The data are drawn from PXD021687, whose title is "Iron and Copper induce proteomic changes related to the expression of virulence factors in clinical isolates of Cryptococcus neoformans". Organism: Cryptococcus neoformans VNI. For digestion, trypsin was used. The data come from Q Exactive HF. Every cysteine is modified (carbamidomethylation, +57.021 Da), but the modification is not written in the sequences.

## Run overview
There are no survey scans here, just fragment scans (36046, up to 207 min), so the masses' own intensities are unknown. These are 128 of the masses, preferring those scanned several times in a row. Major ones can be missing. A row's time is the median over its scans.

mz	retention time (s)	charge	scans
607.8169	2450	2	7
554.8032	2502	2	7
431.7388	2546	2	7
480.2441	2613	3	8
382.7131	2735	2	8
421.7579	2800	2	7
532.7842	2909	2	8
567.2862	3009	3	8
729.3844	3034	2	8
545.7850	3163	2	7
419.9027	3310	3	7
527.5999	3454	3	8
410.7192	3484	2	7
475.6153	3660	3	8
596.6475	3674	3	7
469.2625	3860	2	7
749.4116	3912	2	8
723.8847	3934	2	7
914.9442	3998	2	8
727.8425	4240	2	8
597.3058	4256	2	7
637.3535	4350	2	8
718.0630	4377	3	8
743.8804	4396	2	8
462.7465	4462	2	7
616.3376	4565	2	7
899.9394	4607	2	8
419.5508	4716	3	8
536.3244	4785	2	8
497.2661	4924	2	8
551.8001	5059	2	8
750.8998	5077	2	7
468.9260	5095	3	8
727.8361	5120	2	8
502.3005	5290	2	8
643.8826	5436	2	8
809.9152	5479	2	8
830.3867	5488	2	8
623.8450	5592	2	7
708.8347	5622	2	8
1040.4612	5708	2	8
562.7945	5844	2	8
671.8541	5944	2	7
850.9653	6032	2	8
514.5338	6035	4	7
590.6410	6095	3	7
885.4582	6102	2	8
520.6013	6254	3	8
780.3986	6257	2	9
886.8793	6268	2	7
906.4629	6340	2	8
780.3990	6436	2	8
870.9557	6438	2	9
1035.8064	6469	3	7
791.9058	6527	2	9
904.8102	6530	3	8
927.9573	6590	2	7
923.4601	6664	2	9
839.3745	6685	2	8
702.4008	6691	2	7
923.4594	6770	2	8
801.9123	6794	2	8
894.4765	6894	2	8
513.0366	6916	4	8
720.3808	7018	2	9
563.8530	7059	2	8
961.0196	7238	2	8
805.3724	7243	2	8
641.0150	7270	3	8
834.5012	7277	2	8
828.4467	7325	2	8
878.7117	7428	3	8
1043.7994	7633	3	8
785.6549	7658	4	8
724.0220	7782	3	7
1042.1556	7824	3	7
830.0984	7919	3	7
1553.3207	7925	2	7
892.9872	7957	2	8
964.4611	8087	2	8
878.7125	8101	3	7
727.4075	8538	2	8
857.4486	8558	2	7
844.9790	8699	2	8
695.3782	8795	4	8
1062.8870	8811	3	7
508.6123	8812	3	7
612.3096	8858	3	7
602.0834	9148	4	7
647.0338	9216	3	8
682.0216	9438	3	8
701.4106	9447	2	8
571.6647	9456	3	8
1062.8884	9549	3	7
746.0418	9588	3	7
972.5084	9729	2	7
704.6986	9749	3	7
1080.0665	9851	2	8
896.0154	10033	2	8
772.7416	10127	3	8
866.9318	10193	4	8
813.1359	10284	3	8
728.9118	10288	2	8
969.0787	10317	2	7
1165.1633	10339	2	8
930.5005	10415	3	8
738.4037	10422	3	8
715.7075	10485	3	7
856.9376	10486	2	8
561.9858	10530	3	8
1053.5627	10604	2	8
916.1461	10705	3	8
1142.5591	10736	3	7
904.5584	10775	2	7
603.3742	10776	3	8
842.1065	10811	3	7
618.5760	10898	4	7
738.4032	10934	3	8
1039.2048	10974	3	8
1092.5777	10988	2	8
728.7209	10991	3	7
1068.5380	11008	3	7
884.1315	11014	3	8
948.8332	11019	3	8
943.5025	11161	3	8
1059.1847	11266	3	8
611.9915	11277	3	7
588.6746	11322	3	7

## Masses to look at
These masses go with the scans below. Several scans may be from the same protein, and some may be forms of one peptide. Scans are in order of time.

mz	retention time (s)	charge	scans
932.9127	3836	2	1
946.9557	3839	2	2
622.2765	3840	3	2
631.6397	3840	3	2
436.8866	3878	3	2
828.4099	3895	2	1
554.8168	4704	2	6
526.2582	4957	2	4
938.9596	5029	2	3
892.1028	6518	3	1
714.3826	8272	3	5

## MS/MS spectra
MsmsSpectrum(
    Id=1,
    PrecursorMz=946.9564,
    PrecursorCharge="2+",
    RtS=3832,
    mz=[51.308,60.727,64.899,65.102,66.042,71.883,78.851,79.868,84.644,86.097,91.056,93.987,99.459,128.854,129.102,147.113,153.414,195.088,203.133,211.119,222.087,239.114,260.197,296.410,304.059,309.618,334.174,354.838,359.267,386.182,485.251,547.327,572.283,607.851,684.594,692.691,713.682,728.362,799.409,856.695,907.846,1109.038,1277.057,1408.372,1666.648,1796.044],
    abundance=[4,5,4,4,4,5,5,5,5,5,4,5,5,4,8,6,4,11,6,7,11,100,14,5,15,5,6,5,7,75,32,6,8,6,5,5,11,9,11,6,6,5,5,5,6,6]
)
Assigned peaks:
m/z 147.113: y(1)
m/z 260.197: y(2)
m/z 359.267: y(3)
m/z 239.114: b(2)
m/z 386.182: b(3)
m/z 485.251: b(4)
m/z 572.283: b(5)
m/z 799.409: b(7)
m/z 129.102: y(1)-18
m/z 211.119: a(2)
m/z 334.174: internal FVS
m/z 86.097: Imm-L/I
Best match: THFVSNIDGTDM(+15.99)AEVLK
Assignment confidence: 0.99

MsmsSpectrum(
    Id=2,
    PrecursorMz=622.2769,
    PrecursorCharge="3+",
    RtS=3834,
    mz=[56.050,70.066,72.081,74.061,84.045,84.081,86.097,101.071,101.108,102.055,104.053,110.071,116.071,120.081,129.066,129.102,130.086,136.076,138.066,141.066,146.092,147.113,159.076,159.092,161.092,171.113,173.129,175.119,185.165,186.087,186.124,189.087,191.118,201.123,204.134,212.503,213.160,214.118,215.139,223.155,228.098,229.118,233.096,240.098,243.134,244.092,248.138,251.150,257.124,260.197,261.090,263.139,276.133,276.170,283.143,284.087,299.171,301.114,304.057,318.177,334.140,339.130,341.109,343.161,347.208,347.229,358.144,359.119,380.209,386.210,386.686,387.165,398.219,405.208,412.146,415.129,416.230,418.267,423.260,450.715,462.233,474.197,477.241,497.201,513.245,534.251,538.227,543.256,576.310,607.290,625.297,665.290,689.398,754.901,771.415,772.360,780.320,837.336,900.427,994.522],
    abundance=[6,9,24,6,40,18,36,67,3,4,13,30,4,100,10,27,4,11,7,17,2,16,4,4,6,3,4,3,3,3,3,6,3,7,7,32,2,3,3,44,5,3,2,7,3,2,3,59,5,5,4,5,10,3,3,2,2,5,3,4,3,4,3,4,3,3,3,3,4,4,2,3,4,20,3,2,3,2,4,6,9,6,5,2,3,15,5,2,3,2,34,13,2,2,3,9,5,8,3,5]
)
Assigned peaks:
m/z 147.113: y(1)
m/z 74.061: y(1)^2+
m/z 204.134: y(2)
m/z 318.177: y(3)
m/z 405.208: y(4)
m/z 534.251: y(5)
m/z 665.290: y(6)
m/z 780.320: y(7)
m/z 837.336: y(8)
m/z 276.170: b(2)
m/z 347.208: b(3)
m/z 462.233: b(4)
m/z 625.297: b(5)
m/z 772.360: b(6)
m/z 386.686: b(6)^2+
m/z 900.427: b(7)
m/z 450.715: b(7)^2+
m/z 543.256: b(9)^2+
m/z 129.102: y(1)-18
m/z 130.086: y(1)-17
m/z 186.124: y(2)-18
m/z 474.197: y(9)-18^2+
m/z 538.227: y(10)-18^2+
m/z 607.290: b(5)-18
m/z 101.108: a(1)
m/z 301.114: internal QGD
m/z 334.140: internal FAD
m/z 497.201: internal FADY
m/z 84.045: Imm-E-18
m/z 84.081: Imm-K-17
m/z 101.071: Imm-Q
m/z 102.055: Imm-E
m/z 104.053: Imm-M
m/z 120.081: Imm-F
m/z 136.076: Imm-Y
Best match: KFADYFQQGDMESNGK
Assignment confidence: 0.99
Likely co-fragmented peptide: HIFDSVQASLK/2 at m/z 622.83, with b(2) 251.150, y(2) 260.197, y(3) 347.229, b(3) 398.219, y(4) 418.267, b(4) 513.245, y(9) 994.522

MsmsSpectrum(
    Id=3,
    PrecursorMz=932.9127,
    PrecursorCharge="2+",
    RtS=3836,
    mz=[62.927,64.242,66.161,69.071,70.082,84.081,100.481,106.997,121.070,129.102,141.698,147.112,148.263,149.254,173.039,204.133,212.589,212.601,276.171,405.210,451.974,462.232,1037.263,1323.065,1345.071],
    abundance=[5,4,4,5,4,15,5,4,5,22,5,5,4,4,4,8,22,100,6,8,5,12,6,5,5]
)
Same neutral mass as scan 2, in a different charge state and at about the same time. Shared peaks include scan 2's b(2), b(4), y(1), y(2) and y(4).
Assigned peaks:
m/z 147.112: y(1)
m/z 204.133: y(2)
m/z 405.210: y(4)
m/z 276.171: b(2)
m/z 462.232: b(4)
m/z 129.102: y(1)-18
m/z 84.081: Imm-K-17
Best match: KFADYFQQGDMESNGK
Assignment confidence: 0.90

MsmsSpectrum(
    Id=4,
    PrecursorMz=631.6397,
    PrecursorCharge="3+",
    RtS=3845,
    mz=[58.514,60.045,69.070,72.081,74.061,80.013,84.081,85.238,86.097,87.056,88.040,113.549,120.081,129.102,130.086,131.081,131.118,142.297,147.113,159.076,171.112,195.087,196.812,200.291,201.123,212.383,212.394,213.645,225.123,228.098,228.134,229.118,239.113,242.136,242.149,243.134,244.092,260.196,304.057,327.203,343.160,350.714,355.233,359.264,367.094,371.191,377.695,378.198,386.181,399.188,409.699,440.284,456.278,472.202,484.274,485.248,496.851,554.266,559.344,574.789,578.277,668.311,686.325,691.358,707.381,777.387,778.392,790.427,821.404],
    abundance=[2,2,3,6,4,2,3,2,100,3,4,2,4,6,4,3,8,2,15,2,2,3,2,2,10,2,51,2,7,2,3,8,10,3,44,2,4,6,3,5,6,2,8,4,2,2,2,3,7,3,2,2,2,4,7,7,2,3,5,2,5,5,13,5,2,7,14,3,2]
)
Same neutral mass as scan 1, at another charge and at about the same time. The peaks in common include that scan's b(2), b(3), b(4), y(1), y(2) and y(3).
Assigned peaks:
m/z 147.113: y(1)
m/z 74.061: y(1)^2+
m/z 260.196: y(2)
m/z 359.264: y(3)
m/z 559.344: y(5)
m/z 821.404: y(7)
m/z 239.113: b(2)
m/z 386.181: b(3)
m/z 485.248: b(4)
m/z 686.325: b(6)
m/z 129.102: y(1)-18
m/z 130.086: y(1)-17
m/z 554.266: b(5)-18
m/z 668.311: b(6)-18
m/z 131.081: internal GT-28
m/z 159.076: internal GT
m/z 201.123: internal ID-28
m/z 228.134: internal NI
m/z 229.118: internal ID
m/z 343.160: internal NID
m/z 60.045: Imm-S
m/z 72.081: Imm-V
m/z 84.081: Imm-K-17
m/z 86.097: Imm-L/I
m/z 87.056: Imm-N
m/z 88.040: Imm-D
m/z 120.081: Imm-F
Best match: THFVSNIDGTDM(+15.99)AEVLK
Assignment confidence: 0.99

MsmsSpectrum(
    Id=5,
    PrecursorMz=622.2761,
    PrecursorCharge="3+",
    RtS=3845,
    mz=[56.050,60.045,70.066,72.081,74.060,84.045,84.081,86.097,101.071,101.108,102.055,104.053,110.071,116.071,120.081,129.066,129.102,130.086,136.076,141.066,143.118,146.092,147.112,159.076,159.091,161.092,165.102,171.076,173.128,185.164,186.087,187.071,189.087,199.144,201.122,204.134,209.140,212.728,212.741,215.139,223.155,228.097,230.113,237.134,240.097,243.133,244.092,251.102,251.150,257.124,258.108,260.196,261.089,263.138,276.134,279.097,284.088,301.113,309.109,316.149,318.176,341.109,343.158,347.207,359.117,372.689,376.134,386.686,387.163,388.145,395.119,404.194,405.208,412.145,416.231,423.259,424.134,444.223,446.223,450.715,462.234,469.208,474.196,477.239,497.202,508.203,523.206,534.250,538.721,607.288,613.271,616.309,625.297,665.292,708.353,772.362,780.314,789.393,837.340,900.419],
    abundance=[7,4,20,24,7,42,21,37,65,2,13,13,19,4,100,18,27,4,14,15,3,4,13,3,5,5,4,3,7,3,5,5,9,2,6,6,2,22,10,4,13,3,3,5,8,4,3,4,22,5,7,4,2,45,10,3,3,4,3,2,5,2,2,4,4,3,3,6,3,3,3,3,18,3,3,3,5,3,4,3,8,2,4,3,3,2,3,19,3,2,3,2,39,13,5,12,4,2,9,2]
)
Same precursor as scan 2 and at about the same time. Shared peaks include that scan's y(1)^2+, y(2), y(3), y(4), y(5), y(6), y(7) and y(8).
Assigned peaks:
m/z 147.112: y(1)
m/z 74.060: y(1)^2+
m/z 204.134: y(2)
m/z 318.176: y(3)
m/z 405.208: y(4)
m/z 534.250: y(5)
m/z 665.292: y(6)
m/z 780.314: y(7)
m/z 837.340: y(8)
m/z 347.207: b(3)
m/z 462.234: b(4)
m/z 625.297: b(5)
m/z 772.362: b(6)
m/z 386.686: b(6)^2+
m/z 900.419: b(7)
m/z 450.715: b(7)^2+
m/z 129.102: y(1)-18
m/z 130.086: y(1)-17
m/z 474.196: y(9)-18^2+
m/z 538.721: y(10)-17^2+
m/z 165.102: b(3)-18^2+
m/z 444.223: b(4)-18
m/z 607.288: b(5)-18
m/z 101.108: a(1)
m/z 301.113: internal QGD
m/z 388.145: internal ESNG
m/z 404.194: internal FQQ
m/z 497.202: internal FADY
m/z 60.045: Imm-S
m/z 84.045: Imm-E-18
m/z 84.081: Imm-K-17
m/z 101.071: Imm-Q
m/z 102.055: Imm-E
m/z 104.053: Imm-M
m/z 120.081: Imm-F
m/z 136.076: Imm-Y
Best match: KFADYFQQGDMESNGK
Assignment confidence: 0.99

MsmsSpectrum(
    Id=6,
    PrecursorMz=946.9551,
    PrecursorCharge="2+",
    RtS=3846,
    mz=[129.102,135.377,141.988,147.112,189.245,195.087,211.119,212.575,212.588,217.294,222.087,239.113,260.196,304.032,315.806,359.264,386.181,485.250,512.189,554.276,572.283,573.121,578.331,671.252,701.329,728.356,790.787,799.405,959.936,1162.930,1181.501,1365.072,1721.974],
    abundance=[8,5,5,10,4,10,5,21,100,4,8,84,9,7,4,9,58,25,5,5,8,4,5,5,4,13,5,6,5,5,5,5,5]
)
Same neutral mass as scan 4, in a different charge state and at about the same time. Shared peaks include that scan's b(2), b(3), b(4), y(1), y(2) and y(3).
Assigned peaks:
m/z 147.112: y(1)
m/z 260.196: y(2)
m/z 359.264: y(3)
m/z 239.113: b(2)
m/z 386.181: b(3)
m/z 485.250: b(4)
m/z 572.283: b(5)
m/z 799.405: b(7)
m/z 129.102: y(1)-18
m/z 554.276: b(5)-18
m/z 211.119: a(2)
Best match: THFVSNIDGTDM(+15.99)AEVLK
Assignment confidence: 0.99

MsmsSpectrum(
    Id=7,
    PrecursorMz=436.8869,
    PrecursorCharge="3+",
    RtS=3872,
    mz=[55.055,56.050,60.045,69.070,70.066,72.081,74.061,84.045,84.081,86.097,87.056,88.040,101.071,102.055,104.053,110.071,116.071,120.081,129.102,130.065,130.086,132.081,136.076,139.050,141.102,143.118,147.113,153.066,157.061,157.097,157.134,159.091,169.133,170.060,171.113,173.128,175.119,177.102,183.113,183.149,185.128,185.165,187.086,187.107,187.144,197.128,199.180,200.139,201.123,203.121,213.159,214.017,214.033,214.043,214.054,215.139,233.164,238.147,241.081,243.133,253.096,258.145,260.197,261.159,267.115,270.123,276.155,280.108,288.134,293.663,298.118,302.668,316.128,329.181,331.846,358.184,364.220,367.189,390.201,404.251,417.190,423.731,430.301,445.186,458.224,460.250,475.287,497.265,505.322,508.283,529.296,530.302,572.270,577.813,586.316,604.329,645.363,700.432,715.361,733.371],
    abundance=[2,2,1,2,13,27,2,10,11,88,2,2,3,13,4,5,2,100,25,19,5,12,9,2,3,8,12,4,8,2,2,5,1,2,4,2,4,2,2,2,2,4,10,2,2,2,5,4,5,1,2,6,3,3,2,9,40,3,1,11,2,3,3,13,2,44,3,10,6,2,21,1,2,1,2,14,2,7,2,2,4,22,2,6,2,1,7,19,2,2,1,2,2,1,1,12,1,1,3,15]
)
Assigned peaks:
m/z 147.113: y(1)
m/z 74.061: y(1)^2+
m/z 276.155: y(2)
m/z 404.251: y(3)
m/z 475.287: y(4)
m/z 238.147: y(4)^2+
m/z 604.329: y(5)
m/z 302.668: y(5)^2+
m/z 733.371: y(6)
m/z 367.189: y(6)^2+
m/z 423.731: y(7)^2+
m/z 497.265: y(8)^2+
m/z 331.846: y(8)^3+
m/z 316.128: b(2)
m/z 129.102: y(1)-18
m/z 130.086: y(1)-17
m/z 258.145: y(2)-18
m/z 586.316: y(5)-18
m/z 293.663: y(5)-18^2+
m/z 715.361: y(6)-18
m/z 358.184: y(6)-18^2+
m/z 298.118: b(2)-18
m/z 445.186: b(3)-18
m/z 102.055: a(1)
m/z 288.134: a(2)
m/z 200.139: internal AK
m/z 215.139: internal LE-28
m/z 233.164: internal FL-28
m/z 243.133: internal LE
m/z 261.159: internal FL
m/z 329.181: internal EAK
m/z 390.201: internal FLE
m/z 458.224: internal EEAK
m/z 84.045: Imm-E-18
m/z 84.081: Imm-K-17
m/z 86.097: Imm-L/I
m/z 120.081: Imm-F
m/z 159.091: Imm-W
Best match: EWFLEEAKEK
Assignment confidence: 0.99

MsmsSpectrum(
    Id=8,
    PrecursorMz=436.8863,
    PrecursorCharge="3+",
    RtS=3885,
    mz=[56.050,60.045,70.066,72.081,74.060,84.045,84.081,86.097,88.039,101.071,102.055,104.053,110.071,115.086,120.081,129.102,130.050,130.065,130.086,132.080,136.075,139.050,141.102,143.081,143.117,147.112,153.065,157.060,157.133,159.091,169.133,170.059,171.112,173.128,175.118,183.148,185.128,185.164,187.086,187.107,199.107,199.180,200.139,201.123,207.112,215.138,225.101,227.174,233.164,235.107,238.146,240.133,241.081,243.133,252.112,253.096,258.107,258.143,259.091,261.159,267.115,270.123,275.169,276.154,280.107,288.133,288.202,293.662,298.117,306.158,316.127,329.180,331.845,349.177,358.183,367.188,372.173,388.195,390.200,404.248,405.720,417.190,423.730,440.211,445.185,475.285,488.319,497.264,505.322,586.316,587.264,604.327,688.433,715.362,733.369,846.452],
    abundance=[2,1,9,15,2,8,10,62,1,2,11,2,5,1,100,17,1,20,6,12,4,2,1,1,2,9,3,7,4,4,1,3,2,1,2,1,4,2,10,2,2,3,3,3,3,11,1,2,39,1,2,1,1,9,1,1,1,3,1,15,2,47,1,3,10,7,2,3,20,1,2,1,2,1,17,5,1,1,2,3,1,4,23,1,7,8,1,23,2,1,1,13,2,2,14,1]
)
The same precursor as scan 7 and at about the same time. The peaks in common include scan 7's y(4), y(4)^2+, y(5), y(6), y(6)^2+, y(7)^2+, y(8)^2+ and y(8)^3+.
Assigned peaks:
m/z 147.112: y(1)
m/z 74.060: y(1)^2+
m/z 276.154: y(2)
m/z 404.248: y(3)
m/z 475.285: y(4)
m/z 238.146: y(4)^2+
m/z 604.327: y(5)
m/z 733.369: y(6)
m/z 367.188: y(6)^2+
m/z 846.452: y(7)
m/z 423.730: y(7)^2+
m/z 497.264: y(8)^2+
m/z 331.845: y(8)^3+
m/z 316.127: b(2)
m/z 129.102: y(1)-18
m/z 130.086: y(1)-17
m/z 258.143: y(2)-18
m/z 586.316: y(5)-18
m/z 293.662: y(5)-18^2+
m/z 715.362: y(6)-18
m/z 358.183: y(6)-18^2+
m/z 298.117: b(2)-18
m/z 445.185: b(3)-18
m/z 102.055: a(1)
m/z 288.133: a(2)
m/z 200.139: internal AK
m/z 215.138: internal LE-28
m/z 233.164: internal FL-28
m/z 241.081: internal EE-18
m/z 243.133: internal LE
m/z 259.091: internal EE
m/z 261.159: internal FL
m/z 329.180: internal EAK
m/z 372.173: internal LEE
m/z 390.200: internal FLE
m/z 84.045: Imm-E-18
m/z 84.081: Imm-K-17
m/z 86.097: Imm-L/I
m/z 120.081: Imm-F
m/z 159.091: Imm-W
Best match: EWFLEEAKEK
Assignment confidence: 0.99

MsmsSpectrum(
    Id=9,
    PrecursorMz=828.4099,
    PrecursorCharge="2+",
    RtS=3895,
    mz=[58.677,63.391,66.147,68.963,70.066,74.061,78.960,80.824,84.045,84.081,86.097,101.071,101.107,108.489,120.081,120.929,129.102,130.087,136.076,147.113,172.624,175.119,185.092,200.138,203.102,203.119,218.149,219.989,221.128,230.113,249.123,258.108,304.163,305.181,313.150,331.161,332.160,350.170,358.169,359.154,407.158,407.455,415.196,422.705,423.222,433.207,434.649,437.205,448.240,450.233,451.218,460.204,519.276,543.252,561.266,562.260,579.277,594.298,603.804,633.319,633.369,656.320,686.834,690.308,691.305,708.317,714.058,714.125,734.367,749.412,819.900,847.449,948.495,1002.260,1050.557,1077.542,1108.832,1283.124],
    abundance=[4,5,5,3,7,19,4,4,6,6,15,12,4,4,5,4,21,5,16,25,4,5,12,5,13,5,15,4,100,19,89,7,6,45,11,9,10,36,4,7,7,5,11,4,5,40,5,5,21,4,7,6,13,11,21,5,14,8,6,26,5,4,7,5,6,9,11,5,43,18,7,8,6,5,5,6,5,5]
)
Assigned peaks:
m/z 147.113: y(1)
m/z 218.149: y(2)
m/z 305.181: y(3)
m/z 448.240: y(4)
m/z 519.276: y(5)
m/z 633.319: y(6)
m/z 734.367: y(7)
m/z 847.449: y(8)
m/z 948.495: y(9)
m/z 1077.542: y(10)
m/z 249.123: b(2)
m/z 350.170: b(3)
m/z 451.218: b(4)
m/z 579.277: b(5)
m/z 708.317: b(6)
m/z 129.102: y(1)-18
m/z 130.087: y(1)-17
m/z 200.138: y(2)-18
m/z 594.298: y(11)-18^2+
m/z 332.160: b(3)-18
m/z 433.207: b(4)-18
m/z 561.266: b(5)-18
m/z 690.308: b(6)-18
m/z 74.061: a(1)
m/z 221.128: a(2)
m/z 423.222: a(4)
m/z 819.900: precursor-17^2+
m/z 185.092: internal TT-18
m/z 203.102: internal TT
m/z 230.113: internal TQ
m/z 258.108: internal QE
m/z 313.150: internal TTQ-18
m/z 331.161: internal TTQ
m/z 359.154: internal TQE
m/z 460.204: internal TTQE
m/z 84.045: Imm-E-18
m/z 84.081: Imm-K-17
m/z 86.097: Imm-L/I
m/z 101.071: Imm-Q
m/z 101.107: Imm-K
m/z 120.081: Imm-F
Best match: TFTTQETITNAE(+14.02)SAK
Assignment confidence: 0.90

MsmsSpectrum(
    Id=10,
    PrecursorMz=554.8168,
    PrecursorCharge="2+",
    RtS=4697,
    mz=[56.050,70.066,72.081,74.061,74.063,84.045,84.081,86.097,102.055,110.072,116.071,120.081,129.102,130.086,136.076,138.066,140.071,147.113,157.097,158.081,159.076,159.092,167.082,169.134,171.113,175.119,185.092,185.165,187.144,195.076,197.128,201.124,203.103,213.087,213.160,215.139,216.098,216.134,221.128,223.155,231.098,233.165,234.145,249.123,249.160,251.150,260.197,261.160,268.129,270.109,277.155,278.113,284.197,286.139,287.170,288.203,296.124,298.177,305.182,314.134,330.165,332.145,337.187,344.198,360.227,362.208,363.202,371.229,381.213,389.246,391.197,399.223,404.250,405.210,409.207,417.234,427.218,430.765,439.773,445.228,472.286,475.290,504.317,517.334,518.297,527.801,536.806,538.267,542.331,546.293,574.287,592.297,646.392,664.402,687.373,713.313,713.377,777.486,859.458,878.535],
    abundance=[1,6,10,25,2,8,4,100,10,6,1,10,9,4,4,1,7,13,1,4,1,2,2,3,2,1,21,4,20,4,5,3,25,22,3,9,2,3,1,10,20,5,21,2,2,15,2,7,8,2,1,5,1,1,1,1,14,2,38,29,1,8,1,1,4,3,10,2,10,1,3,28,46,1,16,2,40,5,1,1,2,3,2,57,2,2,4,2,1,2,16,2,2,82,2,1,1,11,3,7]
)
Assigned peaks:
m/z 147.113: y(1)
m/z 234.145: y(2)
m/z 305.182: y(3)
m/z 404.250: y(4)
m/z 517.334: y(5)
m/z 664.402: y(6)
m/z 777.486: y(7)
m/z 389.246: y(7)^2+
m/z 878.535: y(8)
m/z 439.773: y(8)^2+
m/z 231.098: b(2)
m/z 332.145: b(3)
m/z 445.228: b(4)
m/z 592.297: b(5)
m/z 129.102: y(1)-18
m/z 130.086: y(1)-17
m/z 216.134: y(2)-18
m/z 287.170: y(3)-18
m/z 646.392: y(6)-18
m/z 430.765: y(8)-18^2+
m/z 213.087: b(2)-18
m/z 314.134: b(3)-18
m/z 427.218: b(4)-18
m/z 574.287: b(5)-18
m/z 687.373: b(6)-18
m/z 102.055: a(1)
m/z 203.103: a(2)
m/z 417.234: a(4)
m/z 159.076: internal AS
m/z 171.113: internal VA
m/z 185.165: internal IV-28
m/z 187.144: internal TL-28
m/z 197.128: internal TL-18
m/z 213.160: internal IV
m/z 215.139: internal TL
m/z 233.165: internal LF-28
m/z 261.160: internal LF
m/z 284.197: internal IVA
m/z 344.198: internal TLF-18
m/z 360.227: internal FIV
m/z 362.208: internal TLF
m/z 371.229: internal IVAS
m/z 475.290: internal TLFI
m/z 72.081: Imm-V
m/z 74.061: Imm-T
m/z 84.045: Imm-E-18
m/z 84.081: Imm-K-17
m/z 86.097: Imm-L/I
m/z 120.081: Imm-F
Best match: ETTLFIVASK
Assignment confidence: 0.99

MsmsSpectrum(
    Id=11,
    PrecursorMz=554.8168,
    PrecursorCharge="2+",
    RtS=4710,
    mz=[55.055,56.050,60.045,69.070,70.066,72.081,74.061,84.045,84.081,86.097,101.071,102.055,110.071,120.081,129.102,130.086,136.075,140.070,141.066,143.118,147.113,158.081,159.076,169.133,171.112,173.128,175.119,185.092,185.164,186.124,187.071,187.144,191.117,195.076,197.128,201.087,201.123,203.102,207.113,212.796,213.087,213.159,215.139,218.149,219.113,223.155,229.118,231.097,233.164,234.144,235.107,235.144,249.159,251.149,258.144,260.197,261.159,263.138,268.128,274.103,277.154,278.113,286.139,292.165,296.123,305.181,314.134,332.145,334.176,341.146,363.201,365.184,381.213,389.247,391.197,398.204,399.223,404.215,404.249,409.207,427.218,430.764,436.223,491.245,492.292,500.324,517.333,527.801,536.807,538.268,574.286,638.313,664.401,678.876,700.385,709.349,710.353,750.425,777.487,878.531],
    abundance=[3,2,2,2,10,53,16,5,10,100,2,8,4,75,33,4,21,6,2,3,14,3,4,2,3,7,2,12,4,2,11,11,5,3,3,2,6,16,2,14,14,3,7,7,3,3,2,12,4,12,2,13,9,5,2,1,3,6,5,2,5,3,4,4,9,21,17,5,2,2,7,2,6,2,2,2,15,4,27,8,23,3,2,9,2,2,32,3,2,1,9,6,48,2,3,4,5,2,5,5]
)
Same precursor as scan 10 and at about the same time. Recurring here: that scan's y(2), y(3), y(4), y(5), y(6), y(7), y(7)^2+ and y(8).
Assigned peaks:
m/z 147.113: y(1)
m/z 234.144: y(2)
m/z 305.181: y(3)
m/z 404.249: y(4)
m/z 517.333: y(5)
m/z 664.401: y(6)
m/z 777.487: y(7)
m/z 389.247: y(7)^2+
m/z 878.531: y(8)
m/z 231.097: b(2)
m/z 332.145: b(3)
m/z 129.102: y(1)-18
m/z 130.086: y(1)-17
m/z 430.764: y(8)-18^2+
m/z 213.087: b(2)-18
m/z 314.134: b(3)-18
m/z 427.218: b(4)-18
m/z 574.286: b(5)-18
m/z 102.055: a(1)
m/z 203.102: a(2)
m/z 141.066: internal AS-18
m/z 143.118: internal VA-28
m/z 159.076: internal AS
m/z 171.112: internal VA
m/z 185.164: internal IV-28
m/z 187.144: internal TL-28
m/z 197.128: internal TL-18
m/z 213.159: internal IV
m/z 215.139: internal TL
m/z 233.164: internal LF-28
m/z 258.144: internal VAS
m/z 261.159: internal LF
m/z 60.045: Imm-S
m/z 72.081: Imm-V
m/z 74.061: Imm-T
m/z 84.045: Imm-E-18
m/z 84.081: Imm-K-17
m/z 86.097: Imm-L/I
m/z 120.081: Imm-F
Best match: ETTLFIVASK
Assignment confidence: 0.99
Likely co-fragmented peptide: IYKIPDGKPENVFAFSGEAK/4 at m/z 553.29, with y(2) 218.149, b(2) 277.154, y(4) 404.215, y(5) 491.245, y(6) 638.313, y(7) 709.349

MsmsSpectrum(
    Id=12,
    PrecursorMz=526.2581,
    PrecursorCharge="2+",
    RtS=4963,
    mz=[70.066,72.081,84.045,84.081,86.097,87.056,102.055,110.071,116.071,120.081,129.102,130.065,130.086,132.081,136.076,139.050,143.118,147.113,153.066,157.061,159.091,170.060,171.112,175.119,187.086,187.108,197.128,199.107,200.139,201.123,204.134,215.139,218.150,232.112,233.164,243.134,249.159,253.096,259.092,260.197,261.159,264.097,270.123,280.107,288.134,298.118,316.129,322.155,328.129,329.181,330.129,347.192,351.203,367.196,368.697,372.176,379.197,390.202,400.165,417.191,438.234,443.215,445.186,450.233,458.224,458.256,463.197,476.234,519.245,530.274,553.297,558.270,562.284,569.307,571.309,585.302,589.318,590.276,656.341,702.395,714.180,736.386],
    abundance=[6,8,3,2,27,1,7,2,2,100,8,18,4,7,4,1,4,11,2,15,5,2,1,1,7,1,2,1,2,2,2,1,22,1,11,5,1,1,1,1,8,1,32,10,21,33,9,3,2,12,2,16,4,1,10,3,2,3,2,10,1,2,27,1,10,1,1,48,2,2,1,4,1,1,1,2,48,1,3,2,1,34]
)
Against scan 8, this peptide measures about 257.14 Da lighter. Recurring here: scan 8's b(2) and y(1). Moved by the same mass, divided by the ion's charge: scan 8's y(4) to 218.150 (y(2) here), y(5) to 347.192 (y(3) here), y(6) to 476.234 (y(4) here), y(7) to 589.318 (y(5) here), y(8)^2+ to 368.697 (y(6)^2+ here).
Assigned peaks:
m/z 147.113: y(1)
m/z 218.150: y(2)
m/z 347.192: y(3)
m/z 476.234: y(4)
m/z 589.318: y(5)
m/z 736.386: y(6)
m/z 368.697: y(6)^2+
m/z 316.129: b(2)
m/z 463.197: b(3)
m/z 129.102: y(1)-18
m/z 130.086: y(1)-17
m/z 200.139: y(2)-18
m/z 201.123: y(2)-17
m/z 329.181: y(3)-18
m/z 458.224: y(4)-18
m/z 571.309: y(5)-18
m/z 298.118: b(2)-18
m/z 445.186: b(3)-18
m/z 558.270: b(4)-18
m/z 102.055: a(1)
m/z 288.134: a(2)
m/z 215.139: internal LE-28
m/z 233.164: internal FL-28
m/z 243.134: internal LE
m/z 259.092: internal EE
m/z 261.159: internal FL
m/z 330.129: internal EEA
m/z 372.176: internal LEE
m/z 390.202: internal FLE
m/z 443.215: internal LEEA
m/z 519.245: internal FLEE
m/z 84.045: Imm-E-18
m/z 84.081: Imm-K-17
m/z 86.097: Imm-L/I
m/z 120.081: Imm-F
m/z 159.091: Imm-W
Best match: EWFLEEAK
Assignment confidence: 0.99

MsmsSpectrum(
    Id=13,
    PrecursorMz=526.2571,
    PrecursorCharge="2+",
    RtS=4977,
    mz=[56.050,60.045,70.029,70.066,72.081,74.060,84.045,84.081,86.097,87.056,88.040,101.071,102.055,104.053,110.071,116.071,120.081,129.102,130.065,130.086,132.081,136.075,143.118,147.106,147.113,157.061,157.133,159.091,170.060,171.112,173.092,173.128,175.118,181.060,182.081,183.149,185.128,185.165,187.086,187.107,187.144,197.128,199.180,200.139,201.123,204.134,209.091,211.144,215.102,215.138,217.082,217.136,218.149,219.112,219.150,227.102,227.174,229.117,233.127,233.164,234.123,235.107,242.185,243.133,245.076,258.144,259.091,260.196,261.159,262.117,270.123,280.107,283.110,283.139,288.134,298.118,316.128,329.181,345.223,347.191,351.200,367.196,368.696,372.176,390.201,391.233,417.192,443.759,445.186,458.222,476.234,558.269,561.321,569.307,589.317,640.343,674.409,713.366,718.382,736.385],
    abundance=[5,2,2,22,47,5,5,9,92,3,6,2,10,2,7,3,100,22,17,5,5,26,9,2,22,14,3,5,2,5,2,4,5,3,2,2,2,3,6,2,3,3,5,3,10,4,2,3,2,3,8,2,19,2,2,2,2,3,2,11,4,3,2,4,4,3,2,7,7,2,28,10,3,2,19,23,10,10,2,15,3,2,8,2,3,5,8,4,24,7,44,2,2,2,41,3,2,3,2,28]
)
The same precursor as scan 12 and at about the same time. Shared peaks include scan 12's b(2), y(1), y(2), y(3), y(4), y(5), y(6) and y(6)^2+.
Assigned peaks:
m/z 147.113: y(1)
m/z 218.149: y(2)
m/z 347.191: y(3)
m/z 476.234: y(4)
m/z 589.317: y(5)
m/z 736.385: y(6)
m/z 368.696: y(6)^2+
m/z 316.128: b(2)
m/z 129.102: y(1)-18
m/z 130.086: y(1)-17
m/z 200.139: y(2)-18
m/z 201.123: y(2)-17
m/z 329.181: y(3)-18
m/z 458.222: y(4)-18
m/z 298.118: b(2)-18
m/z 445.186: b(3)-18
m/z 558.269: b(4)-18
m/z 102.055: a(1)
m/z 288.134: a(2)
m/z 215.138: internal LE-28
m/z 233.164: internal FL-28
m/z 243.133: internal LE
m/z 259.091: internal EE
m/z 261.159: internal FL
m/z 372.176: internal LEE
m/z 390.201: internal FLE
m/z 84.045: Imm-E-18
m/z 84.081: Imm-K-17
m/z 86.097: Imm-L/I
m/z 120.081: Imm-F
m/z 159.091: Imm-W
Best match: EWFLEEAK
Assignment confidence: 0.99

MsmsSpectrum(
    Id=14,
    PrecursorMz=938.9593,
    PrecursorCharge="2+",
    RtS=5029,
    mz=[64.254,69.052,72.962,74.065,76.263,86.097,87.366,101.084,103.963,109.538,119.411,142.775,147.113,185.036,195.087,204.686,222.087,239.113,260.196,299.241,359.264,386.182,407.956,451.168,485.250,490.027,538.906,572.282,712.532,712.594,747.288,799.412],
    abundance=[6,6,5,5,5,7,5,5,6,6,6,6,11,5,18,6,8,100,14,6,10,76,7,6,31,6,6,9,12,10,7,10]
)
Against scan 6, this peptide measures about 15.99 Da lighter. The peaks in common include that scan's b(2), b(3), b(4), b(5), b(7), y(1), y(2) and y(3).
Assigned peaks:
m/z 147.113: y(1)
m/z 260.196: y(2)
m/z 359.264: y(3)
m/z 239.113: b(2)
m/z 386.182: b(3)
m/z 485.250: b(4)
m/z 572.282: b(5)
m/z 799.412: b(7)
m/z 86.097: Imm-L/I
Best match: THFVSNIDGTDMAEVLK
Assignment confidence: 0.99

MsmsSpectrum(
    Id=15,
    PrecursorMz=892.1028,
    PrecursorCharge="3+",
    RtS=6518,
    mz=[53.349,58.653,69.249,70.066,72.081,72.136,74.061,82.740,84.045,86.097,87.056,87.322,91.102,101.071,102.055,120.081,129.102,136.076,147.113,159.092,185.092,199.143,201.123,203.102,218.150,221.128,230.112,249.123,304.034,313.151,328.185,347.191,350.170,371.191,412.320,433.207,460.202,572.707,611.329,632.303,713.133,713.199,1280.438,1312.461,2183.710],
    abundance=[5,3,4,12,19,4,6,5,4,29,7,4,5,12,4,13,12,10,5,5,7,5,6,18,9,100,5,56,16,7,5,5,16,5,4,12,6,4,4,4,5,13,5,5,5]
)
Compared with scan 12, the neutral mass is about 1622.78 Da heavier. The peaks in common include scan 12's y(1), y(2) and y(3).
Assigned peaks:
m/z 147.113: y(1)
m/z 74.061: y(1)^2+
m/z 218.150: y(2)
m/z 347.191: y(3)
m/z 249.123: b(2)
m/z 350.170: b(3)
m/z 129.102: y(1)-18
m/z 201.123: y(2)-17
m/z 433.207: b(4)-18
m/z 221.128: a(2)
m/z 185.092: internal TT-18
m/z 203.102: internal TT
m/z 230.112: internal TQ
m/z 460.202: internal TTQE
m/z 84.045: Imm-E-18
m/z 86.097: Imm-L/I
m/z 87.056: Imm-N
m/z 101.071: Imm-Q
m/z 102.055: Imm-E
m/z 120.081: Imm-F
m/z 159.092: Imm-W
Best match: TFTTQETITNAESAKEWFLEEAK
Assignment confidence: 0.60

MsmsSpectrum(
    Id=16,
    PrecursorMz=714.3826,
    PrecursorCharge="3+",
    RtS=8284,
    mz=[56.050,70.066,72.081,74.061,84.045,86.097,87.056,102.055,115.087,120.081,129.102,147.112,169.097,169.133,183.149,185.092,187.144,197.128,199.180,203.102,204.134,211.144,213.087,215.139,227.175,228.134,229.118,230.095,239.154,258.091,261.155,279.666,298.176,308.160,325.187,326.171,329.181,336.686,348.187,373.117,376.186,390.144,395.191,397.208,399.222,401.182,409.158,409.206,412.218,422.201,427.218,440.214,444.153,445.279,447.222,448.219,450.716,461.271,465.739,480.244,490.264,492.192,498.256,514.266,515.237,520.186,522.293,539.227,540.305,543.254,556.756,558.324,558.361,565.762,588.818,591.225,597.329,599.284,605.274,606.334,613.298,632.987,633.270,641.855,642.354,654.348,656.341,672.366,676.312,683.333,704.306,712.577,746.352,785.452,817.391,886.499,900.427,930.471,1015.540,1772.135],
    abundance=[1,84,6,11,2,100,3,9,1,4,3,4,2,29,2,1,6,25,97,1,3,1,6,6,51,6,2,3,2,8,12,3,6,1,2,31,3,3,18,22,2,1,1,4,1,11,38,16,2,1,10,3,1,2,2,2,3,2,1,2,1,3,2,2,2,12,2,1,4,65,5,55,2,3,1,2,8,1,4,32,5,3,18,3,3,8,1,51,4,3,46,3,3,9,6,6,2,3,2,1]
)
Assigned peaks:
m/z 147.112: y(1)
m/z 74.061: y(1)^2+
m/z 204.134: y(2)
m/z 261.155: y(3)
m/z 348.187: y(4)
m/z 461.271: y(5)
m/z 558.324: y(6)
m/z 279.666: y(6)^2+
m/z 672.366: y(7)
m/z 336.686: y(7)^2+
m/z 785.452: y(8)
m/z 886.499: y(9)
m/z 1015.540: y(10)
m/z 606.334: y(12)^2+
m/z 641.855: y(13)^2+
m/z 227.175: b(2)
m/z 599.284: b(5)
m/z 746.352: b(6)
m/z 930.471: b(8)
m/z 129.102: y(1)-18
m/z 597.329: y(12)-18^2+
m/z 199.180: a(2)
m/z 169.097: internal AP
m/z 169.133: internal PV-28
m/z 183.149: internal IP-28
m/z 187.144: internal TL-28
m/z 197.128: internal PV
m/z 211.144: internal IP
m/z 215.139: internal TL
m/z 228.134: internal LN
m/z 229.118: internal VE
m/z 230.095: internal PC-28
m/z 258.091: internal PC
m/z 298.176: internal PIS
m/z 308.160: internal PVE-18
m/z 325.187: internal LNP
m/z 326.171: internal PVE
m/z 329.181: internal TLN
m/z 373.117: internal PCD
m/z 376.186: internal DFL
m/z 397.208: internal APVE
m/z 412.218: internal NPIS
m/z 427.218: internal PVET
m/z 447.222: internal DFLA
m/z 520.186: internal PCDF
m/z 540.305: internal PVETL
m/z 633.270: internal PCDFL
m/z 654.348: internal PVETLN
m/z 704.306: internal PCDFLA
m/z 70.066: Imm-P
m/z 72.081: Imm-V
m/z 84.045: Imm-E-18
m/z 86.097: Imm-L/I
m/z 87.056: Imm-N
m/z 102.055: Imm-E
m/z 120.081: Imm-F
m/z 642.354: y(13)^2+ isotope
Best match: LIPCDFLAPVETLNPISGGK
Assignment confidence: 0.99

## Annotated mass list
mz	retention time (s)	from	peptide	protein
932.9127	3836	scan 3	KFADYFQQGDMESNGK	Glucose-6-phosphate isomerase (J9VJ43)
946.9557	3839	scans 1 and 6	THFVSNIDGTDM(+15.99)AEVLK	Glucose-6-phosphate isomerase (J9VJ43)
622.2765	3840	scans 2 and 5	KFADYFQQGDMESNGK	Glucose-6-phosphate isomerase (J9VJ43)
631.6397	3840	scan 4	THFVSNIDGTDM(+15.99)AEVLK	Glucose-6-phosphate isomerase (J9VJ43)
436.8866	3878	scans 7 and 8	EWFLEEAKEK	Glucose-6-phosphate isomerase (J9VJ43)
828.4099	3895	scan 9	TFTTQETITNAE(+14.02)SAK	Glucose-6-phosphate isomerase (J9VJ43)
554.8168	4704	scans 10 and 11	ETTLFIVASK	Glucose-6-phosphate isomerase (J9VJ43)
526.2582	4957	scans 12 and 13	EWFLEEAK	Glucose-6-phosphate isomerase (J9VJ43)
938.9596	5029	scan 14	THFVSNIDGTDMAEVLK	Glucose-6-phosphate isomerase (J9VJ43)
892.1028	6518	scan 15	TFTTQETITNAESAKEWFLEEAK (uncertain)	Glucose-6-phosphate isomerase (J9VJ43), if the peptide is right
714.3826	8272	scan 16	LIPCDFLAPVETLNPISGGK	Glucose-6-phosphate isomerase (J9VJ43)

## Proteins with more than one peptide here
- Scans 1, 2, 3, 4, 5, 6, 7, 8, 9, 10, 11, 12, 13, 14 and 16: 7 peptides of Glucose-6-phosphate isomerase (CNAG_03916, J9VJ43). These scans cover residues 186-202, 207-241, 352-367 and 406-425 of its 556 residues. Scan 15 may belong here too.